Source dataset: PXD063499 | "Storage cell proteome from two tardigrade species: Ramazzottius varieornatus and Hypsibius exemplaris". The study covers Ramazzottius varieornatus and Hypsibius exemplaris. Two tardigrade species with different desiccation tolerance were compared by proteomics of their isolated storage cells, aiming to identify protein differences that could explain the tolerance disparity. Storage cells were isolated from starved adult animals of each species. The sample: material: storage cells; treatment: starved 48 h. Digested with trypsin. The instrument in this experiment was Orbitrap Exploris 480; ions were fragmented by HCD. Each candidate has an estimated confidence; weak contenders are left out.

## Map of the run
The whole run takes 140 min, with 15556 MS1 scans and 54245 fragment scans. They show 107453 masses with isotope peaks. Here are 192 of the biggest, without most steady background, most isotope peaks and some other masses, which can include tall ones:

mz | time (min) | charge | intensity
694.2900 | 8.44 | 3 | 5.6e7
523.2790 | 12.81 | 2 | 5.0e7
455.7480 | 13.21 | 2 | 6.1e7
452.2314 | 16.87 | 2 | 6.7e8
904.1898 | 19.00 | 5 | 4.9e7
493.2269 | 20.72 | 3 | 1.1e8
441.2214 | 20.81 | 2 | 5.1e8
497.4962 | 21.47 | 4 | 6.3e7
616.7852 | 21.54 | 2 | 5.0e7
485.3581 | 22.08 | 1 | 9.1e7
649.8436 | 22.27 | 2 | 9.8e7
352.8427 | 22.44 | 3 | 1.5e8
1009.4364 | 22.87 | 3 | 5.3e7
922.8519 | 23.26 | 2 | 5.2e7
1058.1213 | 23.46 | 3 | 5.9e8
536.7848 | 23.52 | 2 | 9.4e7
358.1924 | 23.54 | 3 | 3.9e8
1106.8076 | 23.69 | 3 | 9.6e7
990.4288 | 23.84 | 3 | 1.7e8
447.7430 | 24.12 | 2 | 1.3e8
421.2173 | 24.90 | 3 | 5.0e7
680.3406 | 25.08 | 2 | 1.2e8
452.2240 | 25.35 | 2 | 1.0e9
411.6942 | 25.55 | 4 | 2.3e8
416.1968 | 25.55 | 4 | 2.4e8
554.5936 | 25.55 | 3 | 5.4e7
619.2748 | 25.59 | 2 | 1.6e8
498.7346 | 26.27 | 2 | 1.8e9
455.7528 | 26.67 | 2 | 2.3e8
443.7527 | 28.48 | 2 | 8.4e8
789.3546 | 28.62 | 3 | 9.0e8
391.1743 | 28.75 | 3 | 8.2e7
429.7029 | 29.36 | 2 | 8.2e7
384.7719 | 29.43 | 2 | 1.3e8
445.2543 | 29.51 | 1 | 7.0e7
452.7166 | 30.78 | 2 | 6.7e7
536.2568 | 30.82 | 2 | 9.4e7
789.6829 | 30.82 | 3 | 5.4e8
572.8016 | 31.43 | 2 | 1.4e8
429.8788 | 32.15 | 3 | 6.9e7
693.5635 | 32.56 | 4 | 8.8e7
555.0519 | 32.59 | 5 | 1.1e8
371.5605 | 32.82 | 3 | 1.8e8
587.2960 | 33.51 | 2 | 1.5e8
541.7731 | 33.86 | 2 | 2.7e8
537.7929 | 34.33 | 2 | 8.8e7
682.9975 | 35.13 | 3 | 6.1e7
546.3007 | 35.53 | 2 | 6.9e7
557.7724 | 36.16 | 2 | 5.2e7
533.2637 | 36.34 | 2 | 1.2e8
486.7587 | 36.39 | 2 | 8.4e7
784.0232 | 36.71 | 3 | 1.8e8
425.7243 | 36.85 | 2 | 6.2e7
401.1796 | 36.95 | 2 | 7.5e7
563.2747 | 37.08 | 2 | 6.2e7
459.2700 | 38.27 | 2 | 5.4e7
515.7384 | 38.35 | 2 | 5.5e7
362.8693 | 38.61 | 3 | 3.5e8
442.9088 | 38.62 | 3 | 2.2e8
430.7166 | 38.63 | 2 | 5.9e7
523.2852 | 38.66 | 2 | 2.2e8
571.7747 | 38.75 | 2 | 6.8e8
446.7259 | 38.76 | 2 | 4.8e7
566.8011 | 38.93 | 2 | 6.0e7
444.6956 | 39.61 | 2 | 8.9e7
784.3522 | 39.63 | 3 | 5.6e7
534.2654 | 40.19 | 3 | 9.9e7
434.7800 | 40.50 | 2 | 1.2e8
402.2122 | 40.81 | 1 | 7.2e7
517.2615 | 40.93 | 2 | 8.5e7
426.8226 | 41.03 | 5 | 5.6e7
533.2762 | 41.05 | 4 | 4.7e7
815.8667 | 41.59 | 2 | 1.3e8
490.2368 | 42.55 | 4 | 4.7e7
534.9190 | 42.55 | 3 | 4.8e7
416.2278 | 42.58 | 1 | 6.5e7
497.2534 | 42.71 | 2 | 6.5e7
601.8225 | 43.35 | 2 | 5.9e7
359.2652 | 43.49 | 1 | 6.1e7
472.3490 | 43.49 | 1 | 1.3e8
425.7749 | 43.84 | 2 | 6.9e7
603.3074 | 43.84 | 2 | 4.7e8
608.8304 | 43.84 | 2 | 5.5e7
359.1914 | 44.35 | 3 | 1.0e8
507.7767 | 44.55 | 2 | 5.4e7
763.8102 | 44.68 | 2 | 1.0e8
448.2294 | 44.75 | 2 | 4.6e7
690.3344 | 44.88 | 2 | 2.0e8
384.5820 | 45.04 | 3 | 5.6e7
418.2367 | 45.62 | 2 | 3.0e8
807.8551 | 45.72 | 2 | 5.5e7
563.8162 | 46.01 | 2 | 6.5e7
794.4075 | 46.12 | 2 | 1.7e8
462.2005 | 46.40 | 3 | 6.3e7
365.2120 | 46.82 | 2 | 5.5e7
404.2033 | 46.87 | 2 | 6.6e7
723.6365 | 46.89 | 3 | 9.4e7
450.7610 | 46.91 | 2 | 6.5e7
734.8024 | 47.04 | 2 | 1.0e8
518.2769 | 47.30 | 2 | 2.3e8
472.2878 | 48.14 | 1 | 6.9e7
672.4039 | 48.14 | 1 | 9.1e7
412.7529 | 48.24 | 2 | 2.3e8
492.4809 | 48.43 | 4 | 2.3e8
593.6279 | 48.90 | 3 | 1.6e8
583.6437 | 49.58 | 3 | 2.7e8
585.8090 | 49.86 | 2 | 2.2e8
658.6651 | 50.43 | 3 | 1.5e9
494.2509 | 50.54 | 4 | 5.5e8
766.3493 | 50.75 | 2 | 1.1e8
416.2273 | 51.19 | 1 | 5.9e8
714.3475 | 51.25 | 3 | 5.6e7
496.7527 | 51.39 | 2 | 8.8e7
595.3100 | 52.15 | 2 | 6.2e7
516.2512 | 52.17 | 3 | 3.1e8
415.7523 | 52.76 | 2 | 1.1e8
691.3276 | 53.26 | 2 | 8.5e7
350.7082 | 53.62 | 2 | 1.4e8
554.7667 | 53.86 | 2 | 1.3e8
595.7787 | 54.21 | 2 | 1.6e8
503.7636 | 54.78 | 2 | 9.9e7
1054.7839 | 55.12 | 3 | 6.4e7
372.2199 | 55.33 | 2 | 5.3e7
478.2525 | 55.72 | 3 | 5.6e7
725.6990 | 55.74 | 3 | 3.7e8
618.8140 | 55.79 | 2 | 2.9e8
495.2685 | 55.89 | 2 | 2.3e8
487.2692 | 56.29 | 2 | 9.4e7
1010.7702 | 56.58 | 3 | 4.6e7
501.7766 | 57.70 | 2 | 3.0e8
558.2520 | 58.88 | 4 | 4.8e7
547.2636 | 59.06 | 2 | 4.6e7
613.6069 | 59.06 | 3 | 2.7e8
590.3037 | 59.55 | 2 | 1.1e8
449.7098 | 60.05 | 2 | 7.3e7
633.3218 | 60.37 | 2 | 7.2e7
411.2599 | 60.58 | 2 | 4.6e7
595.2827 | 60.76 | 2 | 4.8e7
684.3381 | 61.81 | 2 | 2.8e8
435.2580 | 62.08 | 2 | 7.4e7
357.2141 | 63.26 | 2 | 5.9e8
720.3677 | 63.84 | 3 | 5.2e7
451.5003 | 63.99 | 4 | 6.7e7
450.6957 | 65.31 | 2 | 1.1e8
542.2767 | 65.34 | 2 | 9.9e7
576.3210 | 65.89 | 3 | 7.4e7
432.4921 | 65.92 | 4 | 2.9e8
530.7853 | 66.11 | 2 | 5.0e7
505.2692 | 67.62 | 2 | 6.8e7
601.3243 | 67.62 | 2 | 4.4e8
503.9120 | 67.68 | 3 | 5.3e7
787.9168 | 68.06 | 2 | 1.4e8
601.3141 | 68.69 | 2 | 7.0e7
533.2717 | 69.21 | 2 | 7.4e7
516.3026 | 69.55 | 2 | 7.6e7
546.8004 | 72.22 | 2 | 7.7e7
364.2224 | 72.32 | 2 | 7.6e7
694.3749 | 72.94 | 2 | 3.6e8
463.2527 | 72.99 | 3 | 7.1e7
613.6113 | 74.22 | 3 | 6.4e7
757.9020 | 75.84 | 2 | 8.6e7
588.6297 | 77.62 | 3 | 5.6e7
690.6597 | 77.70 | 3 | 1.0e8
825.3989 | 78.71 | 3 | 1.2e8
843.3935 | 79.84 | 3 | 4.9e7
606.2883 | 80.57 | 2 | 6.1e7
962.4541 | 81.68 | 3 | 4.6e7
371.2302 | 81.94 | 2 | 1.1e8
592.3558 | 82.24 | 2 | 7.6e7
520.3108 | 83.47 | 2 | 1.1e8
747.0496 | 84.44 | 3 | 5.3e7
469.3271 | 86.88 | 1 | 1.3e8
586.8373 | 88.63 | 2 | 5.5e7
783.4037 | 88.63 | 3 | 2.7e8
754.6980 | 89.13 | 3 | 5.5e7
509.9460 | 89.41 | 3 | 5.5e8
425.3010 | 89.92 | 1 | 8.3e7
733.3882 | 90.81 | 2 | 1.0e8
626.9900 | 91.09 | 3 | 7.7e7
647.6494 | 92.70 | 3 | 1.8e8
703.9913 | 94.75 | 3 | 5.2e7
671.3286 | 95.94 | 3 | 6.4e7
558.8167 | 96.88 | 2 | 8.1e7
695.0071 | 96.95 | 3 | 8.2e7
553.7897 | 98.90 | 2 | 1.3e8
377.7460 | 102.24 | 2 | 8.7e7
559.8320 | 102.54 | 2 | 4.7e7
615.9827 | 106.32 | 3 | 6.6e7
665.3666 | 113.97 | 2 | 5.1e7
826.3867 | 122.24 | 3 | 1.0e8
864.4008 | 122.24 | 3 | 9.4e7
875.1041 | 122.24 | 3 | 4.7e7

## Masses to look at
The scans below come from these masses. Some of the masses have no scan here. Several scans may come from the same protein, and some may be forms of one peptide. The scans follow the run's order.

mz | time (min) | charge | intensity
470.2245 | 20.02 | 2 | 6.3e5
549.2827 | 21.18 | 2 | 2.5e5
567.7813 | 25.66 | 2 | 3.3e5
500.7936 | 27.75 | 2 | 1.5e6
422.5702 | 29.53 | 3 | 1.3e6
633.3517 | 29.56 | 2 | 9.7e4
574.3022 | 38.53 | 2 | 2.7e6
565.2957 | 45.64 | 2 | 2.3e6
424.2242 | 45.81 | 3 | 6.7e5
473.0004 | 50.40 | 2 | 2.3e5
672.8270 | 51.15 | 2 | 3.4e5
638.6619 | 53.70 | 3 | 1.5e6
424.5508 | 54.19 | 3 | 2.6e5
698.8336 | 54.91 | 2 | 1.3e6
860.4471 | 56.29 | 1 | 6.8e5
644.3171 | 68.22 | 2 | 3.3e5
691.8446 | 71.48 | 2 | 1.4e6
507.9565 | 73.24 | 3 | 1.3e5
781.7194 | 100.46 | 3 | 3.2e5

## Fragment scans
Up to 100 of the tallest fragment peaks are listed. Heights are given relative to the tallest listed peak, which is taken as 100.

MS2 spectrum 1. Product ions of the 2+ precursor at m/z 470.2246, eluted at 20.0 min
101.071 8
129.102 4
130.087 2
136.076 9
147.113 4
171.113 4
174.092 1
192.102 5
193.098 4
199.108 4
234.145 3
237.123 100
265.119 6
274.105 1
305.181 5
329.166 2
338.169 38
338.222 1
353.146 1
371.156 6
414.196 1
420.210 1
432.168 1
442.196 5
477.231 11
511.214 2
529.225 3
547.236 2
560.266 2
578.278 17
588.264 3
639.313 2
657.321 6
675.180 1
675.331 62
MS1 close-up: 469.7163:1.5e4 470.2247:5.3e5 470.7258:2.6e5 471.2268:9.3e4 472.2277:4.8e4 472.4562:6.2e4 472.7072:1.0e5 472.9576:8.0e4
Plausible peptides:
1) TYPTGDASK | 99%
Protein: Calponin-homology (CH) domain-containing protein (RvY_05566-1, A0A1D1UVH0)
What each peak is:
129.102	y1-H2O
130.087	y1-NH3
136.076	imm(Y)
147.113	y1
171.113	internal PT-CO
199.108	internal PT
234.145	y2
237.123	a2
265.119	b2
274.105	internal TGD
305.181	y3
329.166	y7-H2O(2+)
338.169	y7(2+)
371.156	internal PTGD
420.210	y4
442.196	internal PTGDA
477.231	y5
529.225	internal PTGDAS
560.266	y6-H2O
578.278	y6
657.321	y7-H2O
675.331	y7

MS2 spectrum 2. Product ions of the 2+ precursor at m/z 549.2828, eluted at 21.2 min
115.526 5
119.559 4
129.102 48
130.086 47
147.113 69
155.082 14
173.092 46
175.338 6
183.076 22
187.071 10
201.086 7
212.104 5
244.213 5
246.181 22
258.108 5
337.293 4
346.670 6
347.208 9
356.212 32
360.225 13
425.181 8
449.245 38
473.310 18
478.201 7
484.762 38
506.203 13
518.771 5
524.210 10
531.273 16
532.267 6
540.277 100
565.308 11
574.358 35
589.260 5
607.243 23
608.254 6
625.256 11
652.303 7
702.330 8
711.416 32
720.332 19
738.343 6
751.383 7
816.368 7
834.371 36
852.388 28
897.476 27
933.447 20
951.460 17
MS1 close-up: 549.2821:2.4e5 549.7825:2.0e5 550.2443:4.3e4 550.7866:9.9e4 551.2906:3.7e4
Plausible peptides:
1) EAGEHTINVK | 99%
Protein: Calponin-homology (CH) domain-containing protein (RvY_05566-1, A0A1D1UVH0)
What each peak is:
129.102	y1-H2O
130.086	y1-NH3
147.113	y1
173.092	a2
183.076	b2-H2O
187.071	internal GE
201.086	b2
246.181	y2
258.108	b3
347.208	y6-H2O(2+)
356.212	y6(2+)
360.225	y3
425.181	internal GEHT
449.245	y8(2+)
473.310	y4
484.762	y9(2+)
506.203	b5-H2O
524.210	b5
540.277	parent-H2O(2+)
574.358	y5
607.243	b6-H2O
625.256	b6
711.416	y6
720.332	b7-H2O
738.343	b7
834.371	b8-H2O
852.388	b8
897.476	y8
933.447	b9-H2O
951.460	b9

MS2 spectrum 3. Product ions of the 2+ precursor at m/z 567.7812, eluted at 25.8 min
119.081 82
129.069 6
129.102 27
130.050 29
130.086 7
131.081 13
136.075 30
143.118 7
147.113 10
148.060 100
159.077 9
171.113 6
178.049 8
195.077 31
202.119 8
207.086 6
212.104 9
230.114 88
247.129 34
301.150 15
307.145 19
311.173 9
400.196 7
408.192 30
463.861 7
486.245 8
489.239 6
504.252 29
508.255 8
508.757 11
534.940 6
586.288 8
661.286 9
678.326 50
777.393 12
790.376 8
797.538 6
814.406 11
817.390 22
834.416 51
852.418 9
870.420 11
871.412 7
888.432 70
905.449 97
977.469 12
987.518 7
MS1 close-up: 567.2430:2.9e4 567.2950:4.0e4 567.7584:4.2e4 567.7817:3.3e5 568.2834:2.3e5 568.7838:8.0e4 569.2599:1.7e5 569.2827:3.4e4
Plausible peptides:
1) TQAGVGNVTC[+57.0215]K | 98%
Protein: Calponin-homology (CH) domain-containing protein (RvY_05566-1, A0A1D1UVH0)
What each peak is:
129.102	y1-H2O
130.086	y1-NH3
147.113	y1
202.119	a2
212.104	b2-H2O
230.114	b2
301.150	b3
307.145	y2
408.192	y3
508.255	y10-H2O(2+)
678.326	y6
777.393	y7
817.390	y8-NH3
834.416	y8
888.432	y9-NH3
905.449	y9

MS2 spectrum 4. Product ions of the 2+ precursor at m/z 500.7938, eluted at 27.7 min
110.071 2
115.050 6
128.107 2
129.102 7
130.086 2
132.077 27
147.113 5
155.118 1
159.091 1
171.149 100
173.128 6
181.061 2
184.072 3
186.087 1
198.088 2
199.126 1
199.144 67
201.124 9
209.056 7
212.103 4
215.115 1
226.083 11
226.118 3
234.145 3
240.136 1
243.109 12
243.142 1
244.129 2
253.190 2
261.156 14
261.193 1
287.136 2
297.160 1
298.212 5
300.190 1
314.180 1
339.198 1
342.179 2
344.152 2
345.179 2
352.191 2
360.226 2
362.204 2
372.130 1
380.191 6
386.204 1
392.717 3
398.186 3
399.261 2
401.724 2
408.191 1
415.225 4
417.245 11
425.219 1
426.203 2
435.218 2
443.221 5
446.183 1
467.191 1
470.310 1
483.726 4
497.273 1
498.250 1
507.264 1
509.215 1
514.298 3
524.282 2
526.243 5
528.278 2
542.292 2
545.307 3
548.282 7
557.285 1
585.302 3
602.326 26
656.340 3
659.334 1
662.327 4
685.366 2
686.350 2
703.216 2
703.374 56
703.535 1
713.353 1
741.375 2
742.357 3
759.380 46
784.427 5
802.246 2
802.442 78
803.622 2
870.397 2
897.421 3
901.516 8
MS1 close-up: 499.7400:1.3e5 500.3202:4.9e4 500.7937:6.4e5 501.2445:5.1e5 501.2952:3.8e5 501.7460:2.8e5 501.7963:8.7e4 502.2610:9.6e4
Plausible peptides:
1) VVVTGQGVNK | 99%
Protein: Calponin-homology (CH) domain-containing protein (RvY_05566-1, A0A1D1UVH0)
What each peak is:
129.102	y1-H2O
130.086	y1-NH3
147.113	y1
171.149	a2
173.128	internal VT-CO
186.087	internal GQ
199.144	b2
201.124	internal VT
243.109	internal GQG
244.129	y2-NH3
261.156	y2
287.136	internal TGQ
298.212	b3
300.190	internal VVT
342.179	internal GQGV
352.191	y7(2+)
360.226	y3
386.204	internal VTGQ
392.717	y8-H2O(2+)
399.261	b4
401.724	y8(2+)
417.245	y4
528.278	y5-NH3
545.307	y5
585.302	y6-NH3
602.326	y6
685.366	y7-H2O
686.350	y7-NH3
703.374	y7
784.427	y8-H2O
802.442	y8
901.516	y9

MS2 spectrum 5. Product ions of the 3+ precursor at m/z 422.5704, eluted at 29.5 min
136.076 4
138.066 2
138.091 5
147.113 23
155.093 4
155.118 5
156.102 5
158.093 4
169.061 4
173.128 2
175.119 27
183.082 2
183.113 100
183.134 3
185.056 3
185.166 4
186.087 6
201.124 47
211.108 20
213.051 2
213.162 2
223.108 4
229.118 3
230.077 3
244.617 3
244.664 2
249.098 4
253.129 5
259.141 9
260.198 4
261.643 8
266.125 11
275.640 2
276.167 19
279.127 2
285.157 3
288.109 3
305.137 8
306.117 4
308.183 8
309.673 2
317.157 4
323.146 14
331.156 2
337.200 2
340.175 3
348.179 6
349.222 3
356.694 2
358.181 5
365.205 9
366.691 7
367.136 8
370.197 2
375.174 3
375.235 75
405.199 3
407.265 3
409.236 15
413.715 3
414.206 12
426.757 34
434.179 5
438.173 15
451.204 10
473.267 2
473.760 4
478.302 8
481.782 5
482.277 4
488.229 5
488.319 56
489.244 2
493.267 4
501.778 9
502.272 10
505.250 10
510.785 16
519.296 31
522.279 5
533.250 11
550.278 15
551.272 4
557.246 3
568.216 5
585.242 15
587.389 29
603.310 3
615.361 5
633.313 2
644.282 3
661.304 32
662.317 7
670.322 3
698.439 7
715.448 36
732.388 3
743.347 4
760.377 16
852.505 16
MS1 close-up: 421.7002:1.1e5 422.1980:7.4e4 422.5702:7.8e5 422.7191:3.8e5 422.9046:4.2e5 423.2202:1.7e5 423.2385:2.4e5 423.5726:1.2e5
Plausible peptides:
1) EVGQHQVIVTR | 99%
Protein: Calponin-homology (CH) domain-containing protein (RvY_05566-1, A0A1D1UVH0)
What each peak is:
158.093	y1-NH3
175.119	y1
185.166	internal VI-CO
186.087	internal GQ
201.124	a2
211.108	b2-H2O
213.162	internal VI
229.118	b2
244.664	y4(2+)
259.141	y2-NH3
266.125	internal QH
276.167	y2
285.157	internal VGQ
323.146	internal GQH
331.156	b6-H2O(2+)
349.222	y6-H2O(2+)
375.235	y3
426.757	y7(2+)
451.204	internal GQHQ
481.782	y8-H2O(2+)
482.277	y8-NH3(2+)
488.319	y4
510.785	y9-NH3(2+)
519.296	y9(2+)
533.250	b5-H2O
587.389	y5
661.304	b6-H2O
715.448	y6
760.377	b7-H2O
852.505	y7

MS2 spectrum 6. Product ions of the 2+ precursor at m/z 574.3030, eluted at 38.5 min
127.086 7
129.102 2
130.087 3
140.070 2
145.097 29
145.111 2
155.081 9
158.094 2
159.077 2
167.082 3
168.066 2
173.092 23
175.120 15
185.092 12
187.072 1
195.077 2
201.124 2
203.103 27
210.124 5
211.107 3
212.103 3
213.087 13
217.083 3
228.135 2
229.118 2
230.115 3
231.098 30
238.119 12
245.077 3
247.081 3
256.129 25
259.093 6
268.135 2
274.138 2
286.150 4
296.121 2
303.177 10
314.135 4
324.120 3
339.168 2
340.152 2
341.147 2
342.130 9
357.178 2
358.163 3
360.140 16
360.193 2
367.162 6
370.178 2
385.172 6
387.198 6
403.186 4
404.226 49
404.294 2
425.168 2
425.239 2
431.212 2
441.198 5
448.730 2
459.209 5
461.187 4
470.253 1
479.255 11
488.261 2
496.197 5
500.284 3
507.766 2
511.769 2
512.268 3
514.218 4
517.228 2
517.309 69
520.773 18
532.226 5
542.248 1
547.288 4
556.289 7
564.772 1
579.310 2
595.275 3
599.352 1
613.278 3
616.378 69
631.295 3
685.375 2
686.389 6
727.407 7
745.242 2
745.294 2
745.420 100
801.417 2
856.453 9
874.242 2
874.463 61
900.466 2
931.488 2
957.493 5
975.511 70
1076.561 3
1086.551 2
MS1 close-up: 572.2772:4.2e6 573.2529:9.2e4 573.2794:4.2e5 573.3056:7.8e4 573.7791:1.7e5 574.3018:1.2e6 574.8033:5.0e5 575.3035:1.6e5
Plausible peptides:
1) ATTEEVITQR | 99%
Protein: Calponin-homology (CH) domain-containing protein (RvY_05566-1, A0A1D1UVH0)
What each peak is:
145.097	a2
155.081	b2-H2O
158.094	y1-NH3
173.092	b2
175.120	y1
185.092	internal TT-H2O
201.124	internal EV-CO
203.103	internal TT
211.107	internal EV-H2O
212.103	internal TQ-H2O
213.087	internal TE-H2O
229.118	internal EV
230.115	internal TQ
231.098	internal TE
256.129	b3-H2O
259.093	internal EE
274.138	b3
286.150	y2-NH3
303.177	y2
340.152	internal EEV-H2O
342.130	internal TEE-H2O
358.163	internal EEV
360.140	internal TEE
385.172	b4-H2O
387.198	y3-NH3
403.186	b4
404.226	y3
459.209	internal TEEV
461.187	internal TTEE
479.255	y8-H2O(2+)
488.261	y8(2+)
500.284	y4-NH3
514.218	b5-H2O
517.309	y4
532.226	b5
599.352	y5-NH3
613.278	b6-H2O
616.378	y5
631.295	b6
727.407	y6-H2O
745.420	y6
856.453	y7-H2O
874.463	y7
957.493	y8-H2O
975.511	y8
1076.561	y9

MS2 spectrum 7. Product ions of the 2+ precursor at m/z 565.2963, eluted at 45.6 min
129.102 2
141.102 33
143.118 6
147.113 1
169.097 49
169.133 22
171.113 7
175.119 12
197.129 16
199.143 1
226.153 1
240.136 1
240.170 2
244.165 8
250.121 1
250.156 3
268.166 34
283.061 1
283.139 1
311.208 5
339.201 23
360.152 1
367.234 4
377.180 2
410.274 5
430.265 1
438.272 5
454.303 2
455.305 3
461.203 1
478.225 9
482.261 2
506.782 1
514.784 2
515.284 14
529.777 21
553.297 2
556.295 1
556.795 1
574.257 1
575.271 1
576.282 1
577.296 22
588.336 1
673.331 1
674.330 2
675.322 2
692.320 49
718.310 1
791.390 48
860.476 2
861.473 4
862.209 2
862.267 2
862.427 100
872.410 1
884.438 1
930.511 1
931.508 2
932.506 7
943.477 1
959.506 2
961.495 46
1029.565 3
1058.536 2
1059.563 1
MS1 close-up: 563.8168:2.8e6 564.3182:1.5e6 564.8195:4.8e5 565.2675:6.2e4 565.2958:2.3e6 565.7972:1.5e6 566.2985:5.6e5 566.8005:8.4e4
Plausible peptides:
1) APVAVDVTSDR | 99%
Protein: Calponin-homology (CH) domain-containing protein (RvY_05566-1, A0A1D1UVH0)
What each peak is:
141.102	a2
143.118	internal VA-CO
169.097	b2
169.133	internal PV-CO
171.113	internal VA
175.119	y1
197.129	internal PV
240.170	a3
250.156	b3-H2O
268.166	b3
311.208	a4
339.201	b4
360.152	y3-NH3
367.234	internal PVAV
377.180	y3
410.274	a5
438.272	b5
461.203	y4-NH3
478.225	y4
482.261	internal PVAVD
529.777	y10(2+)
553.297	b6
556.295	parent-H2O(2+)
556.795	parent-H2O(2+) 13C
577.296	y5
692.320	y6
791.390	y7
862.427	y8
943.477	y9-H2O
961.495	y9

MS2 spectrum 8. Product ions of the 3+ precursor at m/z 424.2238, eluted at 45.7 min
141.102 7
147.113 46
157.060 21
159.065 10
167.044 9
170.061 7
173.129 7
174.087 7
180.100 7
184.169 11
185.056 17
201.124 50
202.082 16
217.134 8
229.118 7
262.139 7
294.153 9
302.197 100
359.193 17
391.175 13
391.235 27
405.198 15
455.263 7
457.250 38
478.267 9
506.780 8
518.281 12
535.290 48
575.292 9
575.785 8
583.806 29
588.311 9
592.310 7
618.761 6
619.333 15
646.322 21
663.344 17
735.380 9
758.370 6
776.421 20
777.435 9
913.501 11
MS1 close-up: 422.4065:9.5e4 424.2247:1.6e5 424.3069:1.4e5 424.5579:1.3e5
Plausible peptides:
1) SNGVHLQGSPFK | 99%
Protein: Calponin-homology (CH) domain-containing protein (RvY_05566-1, A0A1D1UVH0)
What each peak is:
147.113	y1
174.087	a2
185.056	b2-NH3
202.082	b2
391.235	y3
457.250	y8(2+)
478.267	y4
506.780	y9(2+)
535.290	y5
583.806	y11-NH3(2+)
592.310	y11(2+)
646.322	y6-NH3
663.344	y6
776.421	y7
913.501	y8

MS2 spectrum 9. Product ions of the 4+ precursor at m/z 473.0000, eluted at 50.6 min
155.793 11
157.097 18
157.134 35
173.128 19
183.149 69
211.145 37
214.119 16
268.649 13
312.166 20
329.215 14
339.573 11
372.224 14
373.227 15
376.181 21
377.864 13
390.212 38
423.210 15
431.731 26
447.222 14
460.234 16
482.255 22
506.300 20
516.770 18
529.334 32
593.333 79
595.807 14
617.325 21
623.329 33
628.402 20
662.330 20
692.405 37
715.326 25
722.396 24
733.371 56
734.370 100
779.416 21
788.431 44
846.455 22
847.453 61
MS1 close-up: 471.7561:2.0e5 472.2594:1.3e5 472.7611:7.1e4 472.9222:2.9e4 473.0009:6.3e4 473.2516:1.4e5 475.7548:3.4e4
Plausible peptides:
1) RHEISVGTTSEVSLM[+15.9949]VK | 98%
Protein: Calponin-homology (CH) domain-containing protein (RvY_05566-1, A0A1D1UVH0)
What each peak is:
268.649	b4(2+)
312.166	b5(2+)
390.212	b7(2+)
423.210	b3
431.731	b8-H2O(2+)
482.255	b9-H2O(2+)
506.300	y4
529.334	y5-CH4SO
593.333	y5
623.329	b5
628.402	y6-CH4SO
692.405	y6
722.396	b6
779.416	b7

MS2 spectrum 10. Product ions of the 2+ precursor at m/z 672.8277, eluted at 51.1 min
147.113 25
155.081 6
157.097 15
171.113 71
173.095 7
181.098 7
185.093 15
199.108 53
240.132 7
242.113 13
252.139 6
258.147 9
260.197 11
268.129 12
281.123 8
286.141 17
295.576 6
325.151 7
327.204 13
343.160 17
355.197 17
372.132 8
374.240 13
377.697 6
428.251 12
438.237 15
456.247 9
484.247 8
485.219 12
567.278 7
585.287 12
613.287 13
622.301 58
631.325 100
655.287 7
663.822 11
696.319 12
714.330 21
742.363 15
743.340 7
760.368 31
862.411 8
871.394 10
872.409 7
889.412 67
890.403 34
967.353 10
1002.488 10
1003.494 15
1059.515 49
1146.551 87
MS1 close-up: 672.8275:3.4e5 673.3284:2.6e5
Plausible peptides:
1) TPSGLEEPC[+57.0215]NLK | 99%
Protein: Calponin-homology (CH) domain-containing protein (RvY_05566-1, A0A1D1UVH0)
What each peak is:
147.113	y1
157.097	internal PS-CO
171.113	a2
181.098	b2-H2O
185.093	internal PS
199.108	b2
242.113	internal PSG
258.147	a3
260.197	y2
268.129	b3-H2O
286.141	b3
325.151	b4-H2O
343.160	b4
355.197	internal PSGL
372.132	internal PC[+57.0215]N
374.240	y3
428.251	a5
438.237	b5-H2O
456.247	b5
485.219	internal PC[+57.0215]NL
567.278	b6-H2O
585.287	b6
613.287	internal PSGLEE
622.301	y11(2+)
631.325	y5
663.822	parent-H2O(2+)
696.319	b7-H2O
714.330	b7
742.363	y6-H2O
743.340	y6-NH3
760.368	y6
871.394	y7-H2O
889.412	y7
1002.488	y8
1059.515	y9
1146.551	y10

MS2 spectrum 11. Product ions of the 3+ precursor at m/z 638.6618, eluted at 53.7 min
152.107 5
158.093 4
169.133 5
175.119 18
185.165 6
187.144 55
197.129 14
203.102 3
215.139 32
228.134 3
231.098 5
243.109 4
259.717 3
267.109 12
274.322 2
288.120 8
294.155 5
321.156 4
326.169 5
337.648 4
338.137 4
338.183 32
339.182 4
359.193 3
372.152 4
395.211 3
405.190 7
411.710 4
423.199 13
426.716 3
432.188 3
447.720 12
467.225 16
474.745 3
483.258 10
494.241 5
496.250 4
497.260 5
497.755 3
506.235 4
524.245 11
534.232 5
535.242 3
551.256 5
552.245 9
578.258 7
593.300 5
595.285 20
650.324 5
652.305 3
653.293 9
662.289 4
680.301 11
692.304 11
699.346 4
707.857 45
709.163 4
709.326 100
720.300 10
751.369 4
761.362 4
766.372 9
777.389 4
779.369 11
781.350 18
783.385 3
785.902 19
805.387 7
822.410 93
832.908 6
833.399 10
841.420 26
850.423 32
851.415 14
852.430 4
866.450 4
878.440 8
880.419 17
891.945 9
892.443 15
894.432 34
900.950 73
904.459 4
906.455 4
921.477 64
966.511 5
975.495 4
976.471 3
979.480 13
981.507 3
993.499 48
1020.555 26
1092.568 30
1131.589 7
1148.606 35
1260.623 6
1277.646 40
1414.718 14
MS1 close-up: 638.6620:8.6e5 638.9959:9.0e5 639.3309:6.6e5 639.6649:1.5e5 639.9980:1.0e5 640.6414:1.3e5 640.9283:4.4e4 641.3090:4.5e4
Plausible peptides:
1) ITEGVHEQVVINQEYR | 99%
Protein: Calponin-homology (CH) domain-containing protein (RvY_05566-1, A0A1D1UVH0)
What each peak is:
158.093	y1-NH3
175.119	y1
187.144	a2
197.129	b2-H2O
203.102	internal TE-CO
215.139	b2
228.134	internal QV
231.098	internal TE
243.109	internal NQ
267.109	internal HE
288.120	internal TEG
294.155	internal GVH
321.156	y2-NH3
326.169	b3-H2O
338.183	y2
372.152	internal NQE
411.710	y6(2+)
423.199	internal EGVH
447.720	b8(2+)
467.225	y3
578.258	y4-NH3
595.285	y4
692.304	y5-NH3
699.346	y11-NH3(2+)
707.857	y11(2+)
709.326	y5
766.372	b7
777.389	y13-NH3(2+)
785.902	y13(2+)
805.387	y6-NH3
822.410	y6
841.420	y14-H2O(2+)
850.423	y14(2+)
891.945	y15-H2O(2+)
892.443	y15-NH3(2+)
894.432	b8
900.950	y15(2+)
904.459	y7-NH3
921.477	y7
975.495	b9-H2O
976.471	b9-NH3
993.499	b9
1020.555	y8
1092.568	b10
1131.589	y9-NH3
1148.606	y9
1260.623	y10-NH3
1277.646	y10
1414.718	y11

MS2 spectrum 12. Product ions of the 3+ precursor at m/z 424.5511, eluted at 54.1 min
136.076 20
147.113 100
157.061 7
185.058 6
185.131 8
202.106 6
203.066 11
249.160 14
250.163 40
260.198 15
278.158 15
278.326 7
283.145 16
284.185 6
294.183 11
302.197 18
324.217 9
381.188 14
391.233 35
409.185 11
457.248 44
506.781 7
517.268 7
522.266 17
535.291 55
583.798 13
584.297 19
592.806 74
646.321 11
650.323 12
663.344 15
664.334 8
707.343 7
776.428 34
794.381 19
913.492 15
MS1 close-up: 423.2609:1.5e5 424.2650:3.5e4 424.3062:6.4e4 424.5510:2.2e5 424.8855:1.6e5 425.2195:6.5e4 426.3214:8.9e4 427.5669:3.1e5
Against scan 8, this peptide measures about 0.98 Da heavier. Shared peaks include that scan's y1, y3, y5, y6, y7, y8, y8(2+) and y9(2+). Moved by the same mass, divided by the ion's charge: that scan's b2 to 203.066, y11(2+) to 592.806.
Plausible peptides:
1) SN[+0.9840]GVHLQGSPFK | 99%
Protein: Calponin-homology (CH) domain-containing protein (RvY_05566-1, A0A1D1UVH0)
What each peak is:
147.113	y1
185.058	b2-H2O
203.066	b2
294.183	y2
391.233	y3
409.185	internal N[+0.9840]GVH
457.248	y8(2+)
506.781	y9(2+)
517.268	y5-H2O
535.291	y5
583.798	y11-H2O(2+)
584.297	y11-NH3(2+)
592.806	y11(2+)
646.321	y6-NH3
663.344	y6
776.428	y7
794.381	b8
913.492	y8

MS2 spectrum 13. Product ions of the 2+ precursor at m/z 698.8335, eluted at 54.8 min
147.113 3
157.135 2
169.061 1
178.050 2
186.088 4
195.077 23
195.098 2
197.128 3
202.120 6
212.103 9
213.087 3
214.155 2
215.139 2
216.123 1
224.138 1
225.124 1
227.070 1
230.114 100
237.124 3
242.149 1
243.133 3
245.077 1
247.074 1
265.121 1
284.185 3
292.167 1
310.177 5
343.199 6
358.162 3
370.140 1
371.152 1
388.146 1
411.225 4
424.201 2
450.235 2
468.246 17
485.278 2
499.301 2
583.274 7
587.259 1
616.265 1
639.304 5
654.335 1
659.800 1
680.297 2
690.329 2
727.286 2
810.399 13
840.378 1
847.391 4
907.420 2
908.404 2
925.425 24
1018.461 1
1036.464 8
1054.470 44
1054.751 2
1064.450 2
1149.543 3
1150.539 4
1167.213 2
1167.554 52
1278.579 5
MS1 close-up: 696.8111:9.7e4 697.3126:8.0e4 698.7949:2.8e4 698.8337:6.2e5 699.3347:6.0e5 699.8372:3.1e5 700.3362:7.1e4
Plausible peptides:
1) TQIEDLNDGTYK | 99%
Protein: Calponin-homology (CH) domain-containing protein (RvY_05566-1, A0A1D1UVH0)
What each peak is:
147.113	y1
202.120	a2
212.103	b2-H2O
213.087	b2-NH3
214.155	internal QI-CO
215.139	internal IE-CO
225.124	internal IE-H2O
230.114	b2
237.124	internal TY-CO
242.149	internal QI
243.133	internal IE
245.077	internal ED
265.121	internal TY
292.167	y2-H2O
310.177	y2
343.199	b3
358.162	internal IED
388.146	internal NDGT
411.225	y3
450.235	y4-H2O
468.246	y4
583.274	y5
639.304	y11-H2O(2+)
680.297	y6-NH3
690.329	parent-NH3(2+)
810.399	y7
907.420	y8-H2O
908.404	y8-NH3
925.425	y8
1036.464	y9-H2O
1054.470	y9
1149.543	y10-H2O
1150.539	y10-NH3
1167.554	y10
1278.579	y11-NH3

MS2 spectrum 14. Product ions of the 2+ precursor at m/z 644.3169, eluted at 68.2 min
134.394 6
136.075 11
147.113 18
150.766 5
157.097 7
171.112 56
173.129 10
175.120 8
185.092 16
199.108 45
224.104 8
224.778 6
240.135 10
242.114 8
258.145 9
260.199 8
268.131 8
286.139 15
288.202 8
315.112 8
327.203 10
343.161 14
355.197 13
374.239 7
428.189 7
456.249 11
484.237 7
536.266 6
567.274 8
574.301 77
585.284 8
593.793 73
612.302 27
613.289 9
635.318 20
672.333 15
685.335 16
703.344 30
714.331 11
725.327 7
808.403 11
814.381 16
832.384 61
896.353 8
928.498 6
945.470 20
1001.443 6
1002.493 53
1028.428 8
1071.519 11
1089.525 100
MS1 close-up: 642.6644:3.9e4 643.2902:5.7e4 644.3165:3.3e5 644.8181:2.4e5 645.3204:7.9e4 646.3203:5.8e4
Compared with scan 10, the neutral mass is about 57.02 Da lighter. Recurring here: that scan's b3, b4, b5, b6, b7, y1, y2 and y3. Shifted by that mass: that scan's y5 to 574.301, y6 to 703.344, y7 to 832.384, y8 to 945.470, y9 to 1002.493.
Plausible peptides:
1) TPSGLEEPCNLK | 99%
Protein: Calponin-homology (CH) domain-containing protein (RvY_05566-1, A0A1D1UVH0)
What each peak is:
147.113	y1
157.097	internal PS-CO
171.112	a2
185.092	internal PS
199.108	b2
224.104	internal PSG-H2O
242.114	internal PSG
258.145	a3
260.199	y2
268.131	b3-H2O
286.139	b3
315.112	internal PCN
343.161	b4
355.197	internal PSGL
374.239	y3
456.249	b5
484.237	internal PSGLE
536.266	y10-H2O(2+)
567.274	b6-H2O
574.301	y5
585.284	b6
593.793	y11(2+)
685.335	y6-H2O
703.344	y6
714.331	b7
814.381	y7-H2O
832.384	y7
945.470	y8
1002.493	y9
1028.428	b10
1071.519	y10-H2O
1089.525	y10

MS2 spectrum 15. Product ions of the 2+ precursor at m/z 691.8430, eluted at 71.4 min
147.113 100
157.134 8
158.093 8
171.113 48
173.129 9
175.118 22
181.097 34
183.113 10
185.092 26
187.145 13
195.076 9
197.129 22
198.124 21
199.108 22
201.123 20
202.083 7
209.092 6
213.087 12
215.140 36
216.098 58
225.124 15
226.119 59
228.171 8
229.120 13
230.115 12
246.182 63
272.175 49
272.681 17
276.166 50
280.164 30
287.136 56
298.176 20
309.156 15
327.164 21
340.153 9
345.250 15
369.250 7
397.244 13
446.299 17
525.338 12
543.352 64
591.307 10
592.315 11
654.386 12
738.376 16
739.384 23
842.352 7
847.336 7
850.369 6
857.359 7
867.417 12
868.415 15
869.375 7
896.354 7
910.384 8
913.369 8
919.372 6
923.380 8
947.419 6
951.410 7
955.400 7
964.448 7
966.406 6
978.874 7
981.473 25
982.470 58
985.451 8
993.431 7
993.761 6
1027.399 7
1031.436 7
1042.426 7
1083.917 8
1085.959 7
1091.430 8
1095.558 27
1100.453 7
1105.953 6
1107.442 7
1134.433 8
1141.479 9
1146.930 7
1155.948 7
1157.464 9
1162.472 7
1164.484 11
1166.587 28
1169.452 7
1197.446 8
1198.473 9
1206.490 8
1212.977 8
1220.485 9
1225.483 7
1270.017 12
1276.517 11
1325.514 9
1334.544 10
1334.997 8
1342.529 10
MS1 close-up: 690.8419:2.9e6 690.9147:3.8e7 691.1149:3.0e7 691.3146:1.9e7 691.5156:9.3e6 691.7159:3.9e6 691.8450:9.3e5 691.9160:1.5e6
Plausible peptides:
1) TNALNEFTVDTR with an M+2 precursor | 99%
Protein: Calponin-homology (CH) domain-containing protein (RvY_05566-1, A0A1D1UVH0)
What each peak is:
158.093	y1-NH3
175.118	y1
216.098	b2
276.166	y2
287.136	b3
591.307	y5
592.315	y5 13C
738.376	y6
739.384	y6 13C
867.417	y7
868.415	y7 13C
964.448	y8-NH3
981.473	y8
982.470	y8 13C

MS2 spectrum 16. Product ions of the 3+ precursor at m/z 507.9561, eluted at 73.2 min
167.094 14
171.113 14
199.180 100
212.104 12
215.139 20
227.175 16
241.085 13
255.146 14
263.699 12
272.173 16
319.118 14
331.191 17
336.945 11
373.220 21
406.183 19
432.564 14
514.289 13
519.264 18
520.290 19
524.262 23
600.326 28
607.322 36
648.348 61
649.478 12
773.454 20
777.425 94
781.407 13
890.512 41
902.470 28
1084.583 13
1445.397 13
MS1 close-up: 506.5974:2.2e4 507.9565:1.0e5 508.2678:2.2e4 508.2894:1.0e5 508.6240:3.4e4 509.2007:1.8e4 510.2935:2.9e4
Plausible peptides:
1) ILPNGHLGISFTPR | 50%
2) LLPNGHLGISFTPR | 50%
Protein: Calponin-homology (CH) domain-containing protein (RvY_05566-1, A0A1D1UVH0)
What each peak is, assuming the first:
171.113	internal LG
199.180	a2
212.104	internal PN
227.175	b2
255.146	y2-NH3
272.173	y2
373.220	y3
406.183	internal PNGH
514.289	y9(2+)
520.290	y4
607.322	y5
648.348	y12(2+)
777.425	y7
890.512	y8
1084.583	y10

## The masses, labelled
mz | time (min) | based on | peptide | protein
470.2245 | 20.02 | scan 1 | TYPTGDASK | Calponin-homology (CH) domain-containing protein (A0A1D1UVH0)
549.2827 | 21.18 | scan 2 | EAGEHTINVK | Calponin-homology (CH) domain-containing protein (A0A1D1UVH0)
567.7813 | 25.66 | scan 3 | TQAGVGNVTC[+57.0215]K | Calponin-homology (CH) domain-containing protein (A0A1D1UVH0)
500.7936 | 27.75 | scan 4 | VVVTGQGVNK | Calponin-homology (CH) domain-containing protein (A0A1D1UVH0)
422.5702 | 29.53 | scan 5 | EVGQHQVIVTR | Calponin-homology (CH) domain-containing protein (A0A1D1UVH0)
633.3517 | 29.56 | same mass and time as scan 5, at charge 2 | EVGQHQVIVTR | Calponin-homology (CH) domain-containing protein (A0A1D1UVH0)
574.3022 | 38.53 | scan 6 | ATTEEVITQR | Calponin-homology (CH) domain-containing protein (A0A1D1UVH0)
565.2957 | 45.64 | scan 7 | APVAVDVTSDR | Calponin-homology (CH) domain-containing protein (A0A1D1UVH0)
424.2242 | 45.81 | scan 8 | SNGVHLQGSPFK | Calponin-homology (CH) domain-containing protein (A0A1D1UVH0)
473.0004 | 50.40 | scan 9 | RHEISVGTTSEVSLM[+15.9949]VK | Calponin-homology (CH) domain-containing protein (A0A1D1UVH0)
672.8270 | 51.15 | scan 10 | TPSGLEEPC[+57.0215]NLK | Calponin-homology (CH) domain-containing protein (A0A1D1UVH0)
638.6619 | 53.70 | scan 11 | ITEGVHEQVVINQEYR | Calponin-homology (CH) domain-containing protein (A0A1D1UVH0)
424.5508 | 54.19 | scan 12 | SN[+0.9840]GVHLQGSPFK | Calponin-homology (CH) domain-containing protein (A0A1D1UVH0)
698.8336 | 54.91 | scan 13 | TQIEDLNDGTYK | Calponin-homology (CH) domain-containing protein (A0A1D1UVH0)
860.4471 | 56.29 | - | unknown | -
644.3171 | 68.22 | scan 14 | TPSGLEEPCNLK | Calponin-homology (CH) domain-containing protein (A0A1D1UVH0)
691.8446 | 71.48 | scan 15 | TNALNEFTVDTR with an M+2 precursor | Calponin-homology (CH) domain-containing protein (A0A1D1UVH0)
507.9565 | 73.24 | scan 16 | ILPNGHLGISFTPR (I or L uncertain) | Calponin-homology (CH) domain-containing protein (A0A1D1UVH0)
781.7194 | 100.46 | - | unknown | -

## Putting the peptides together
- Scans 1, 2, 3, 4, 5, 6, 7, 8, 9, 10, 11, 12, 13, 14, 15 and 16: 14 peptides of Calponin-homology (CH) domain-containing protein (RvY_05566-1, A0A1D1UVH0). These scans cover residues 1124-1134, 1193-1202, 1239-1250, 1281-1289, 1292-1307, 1313-1323, 1357-1366, 1381-1390, 1459-1470, 1579-1595, 1608-1644 and 1681-1692 of its 2276 residues.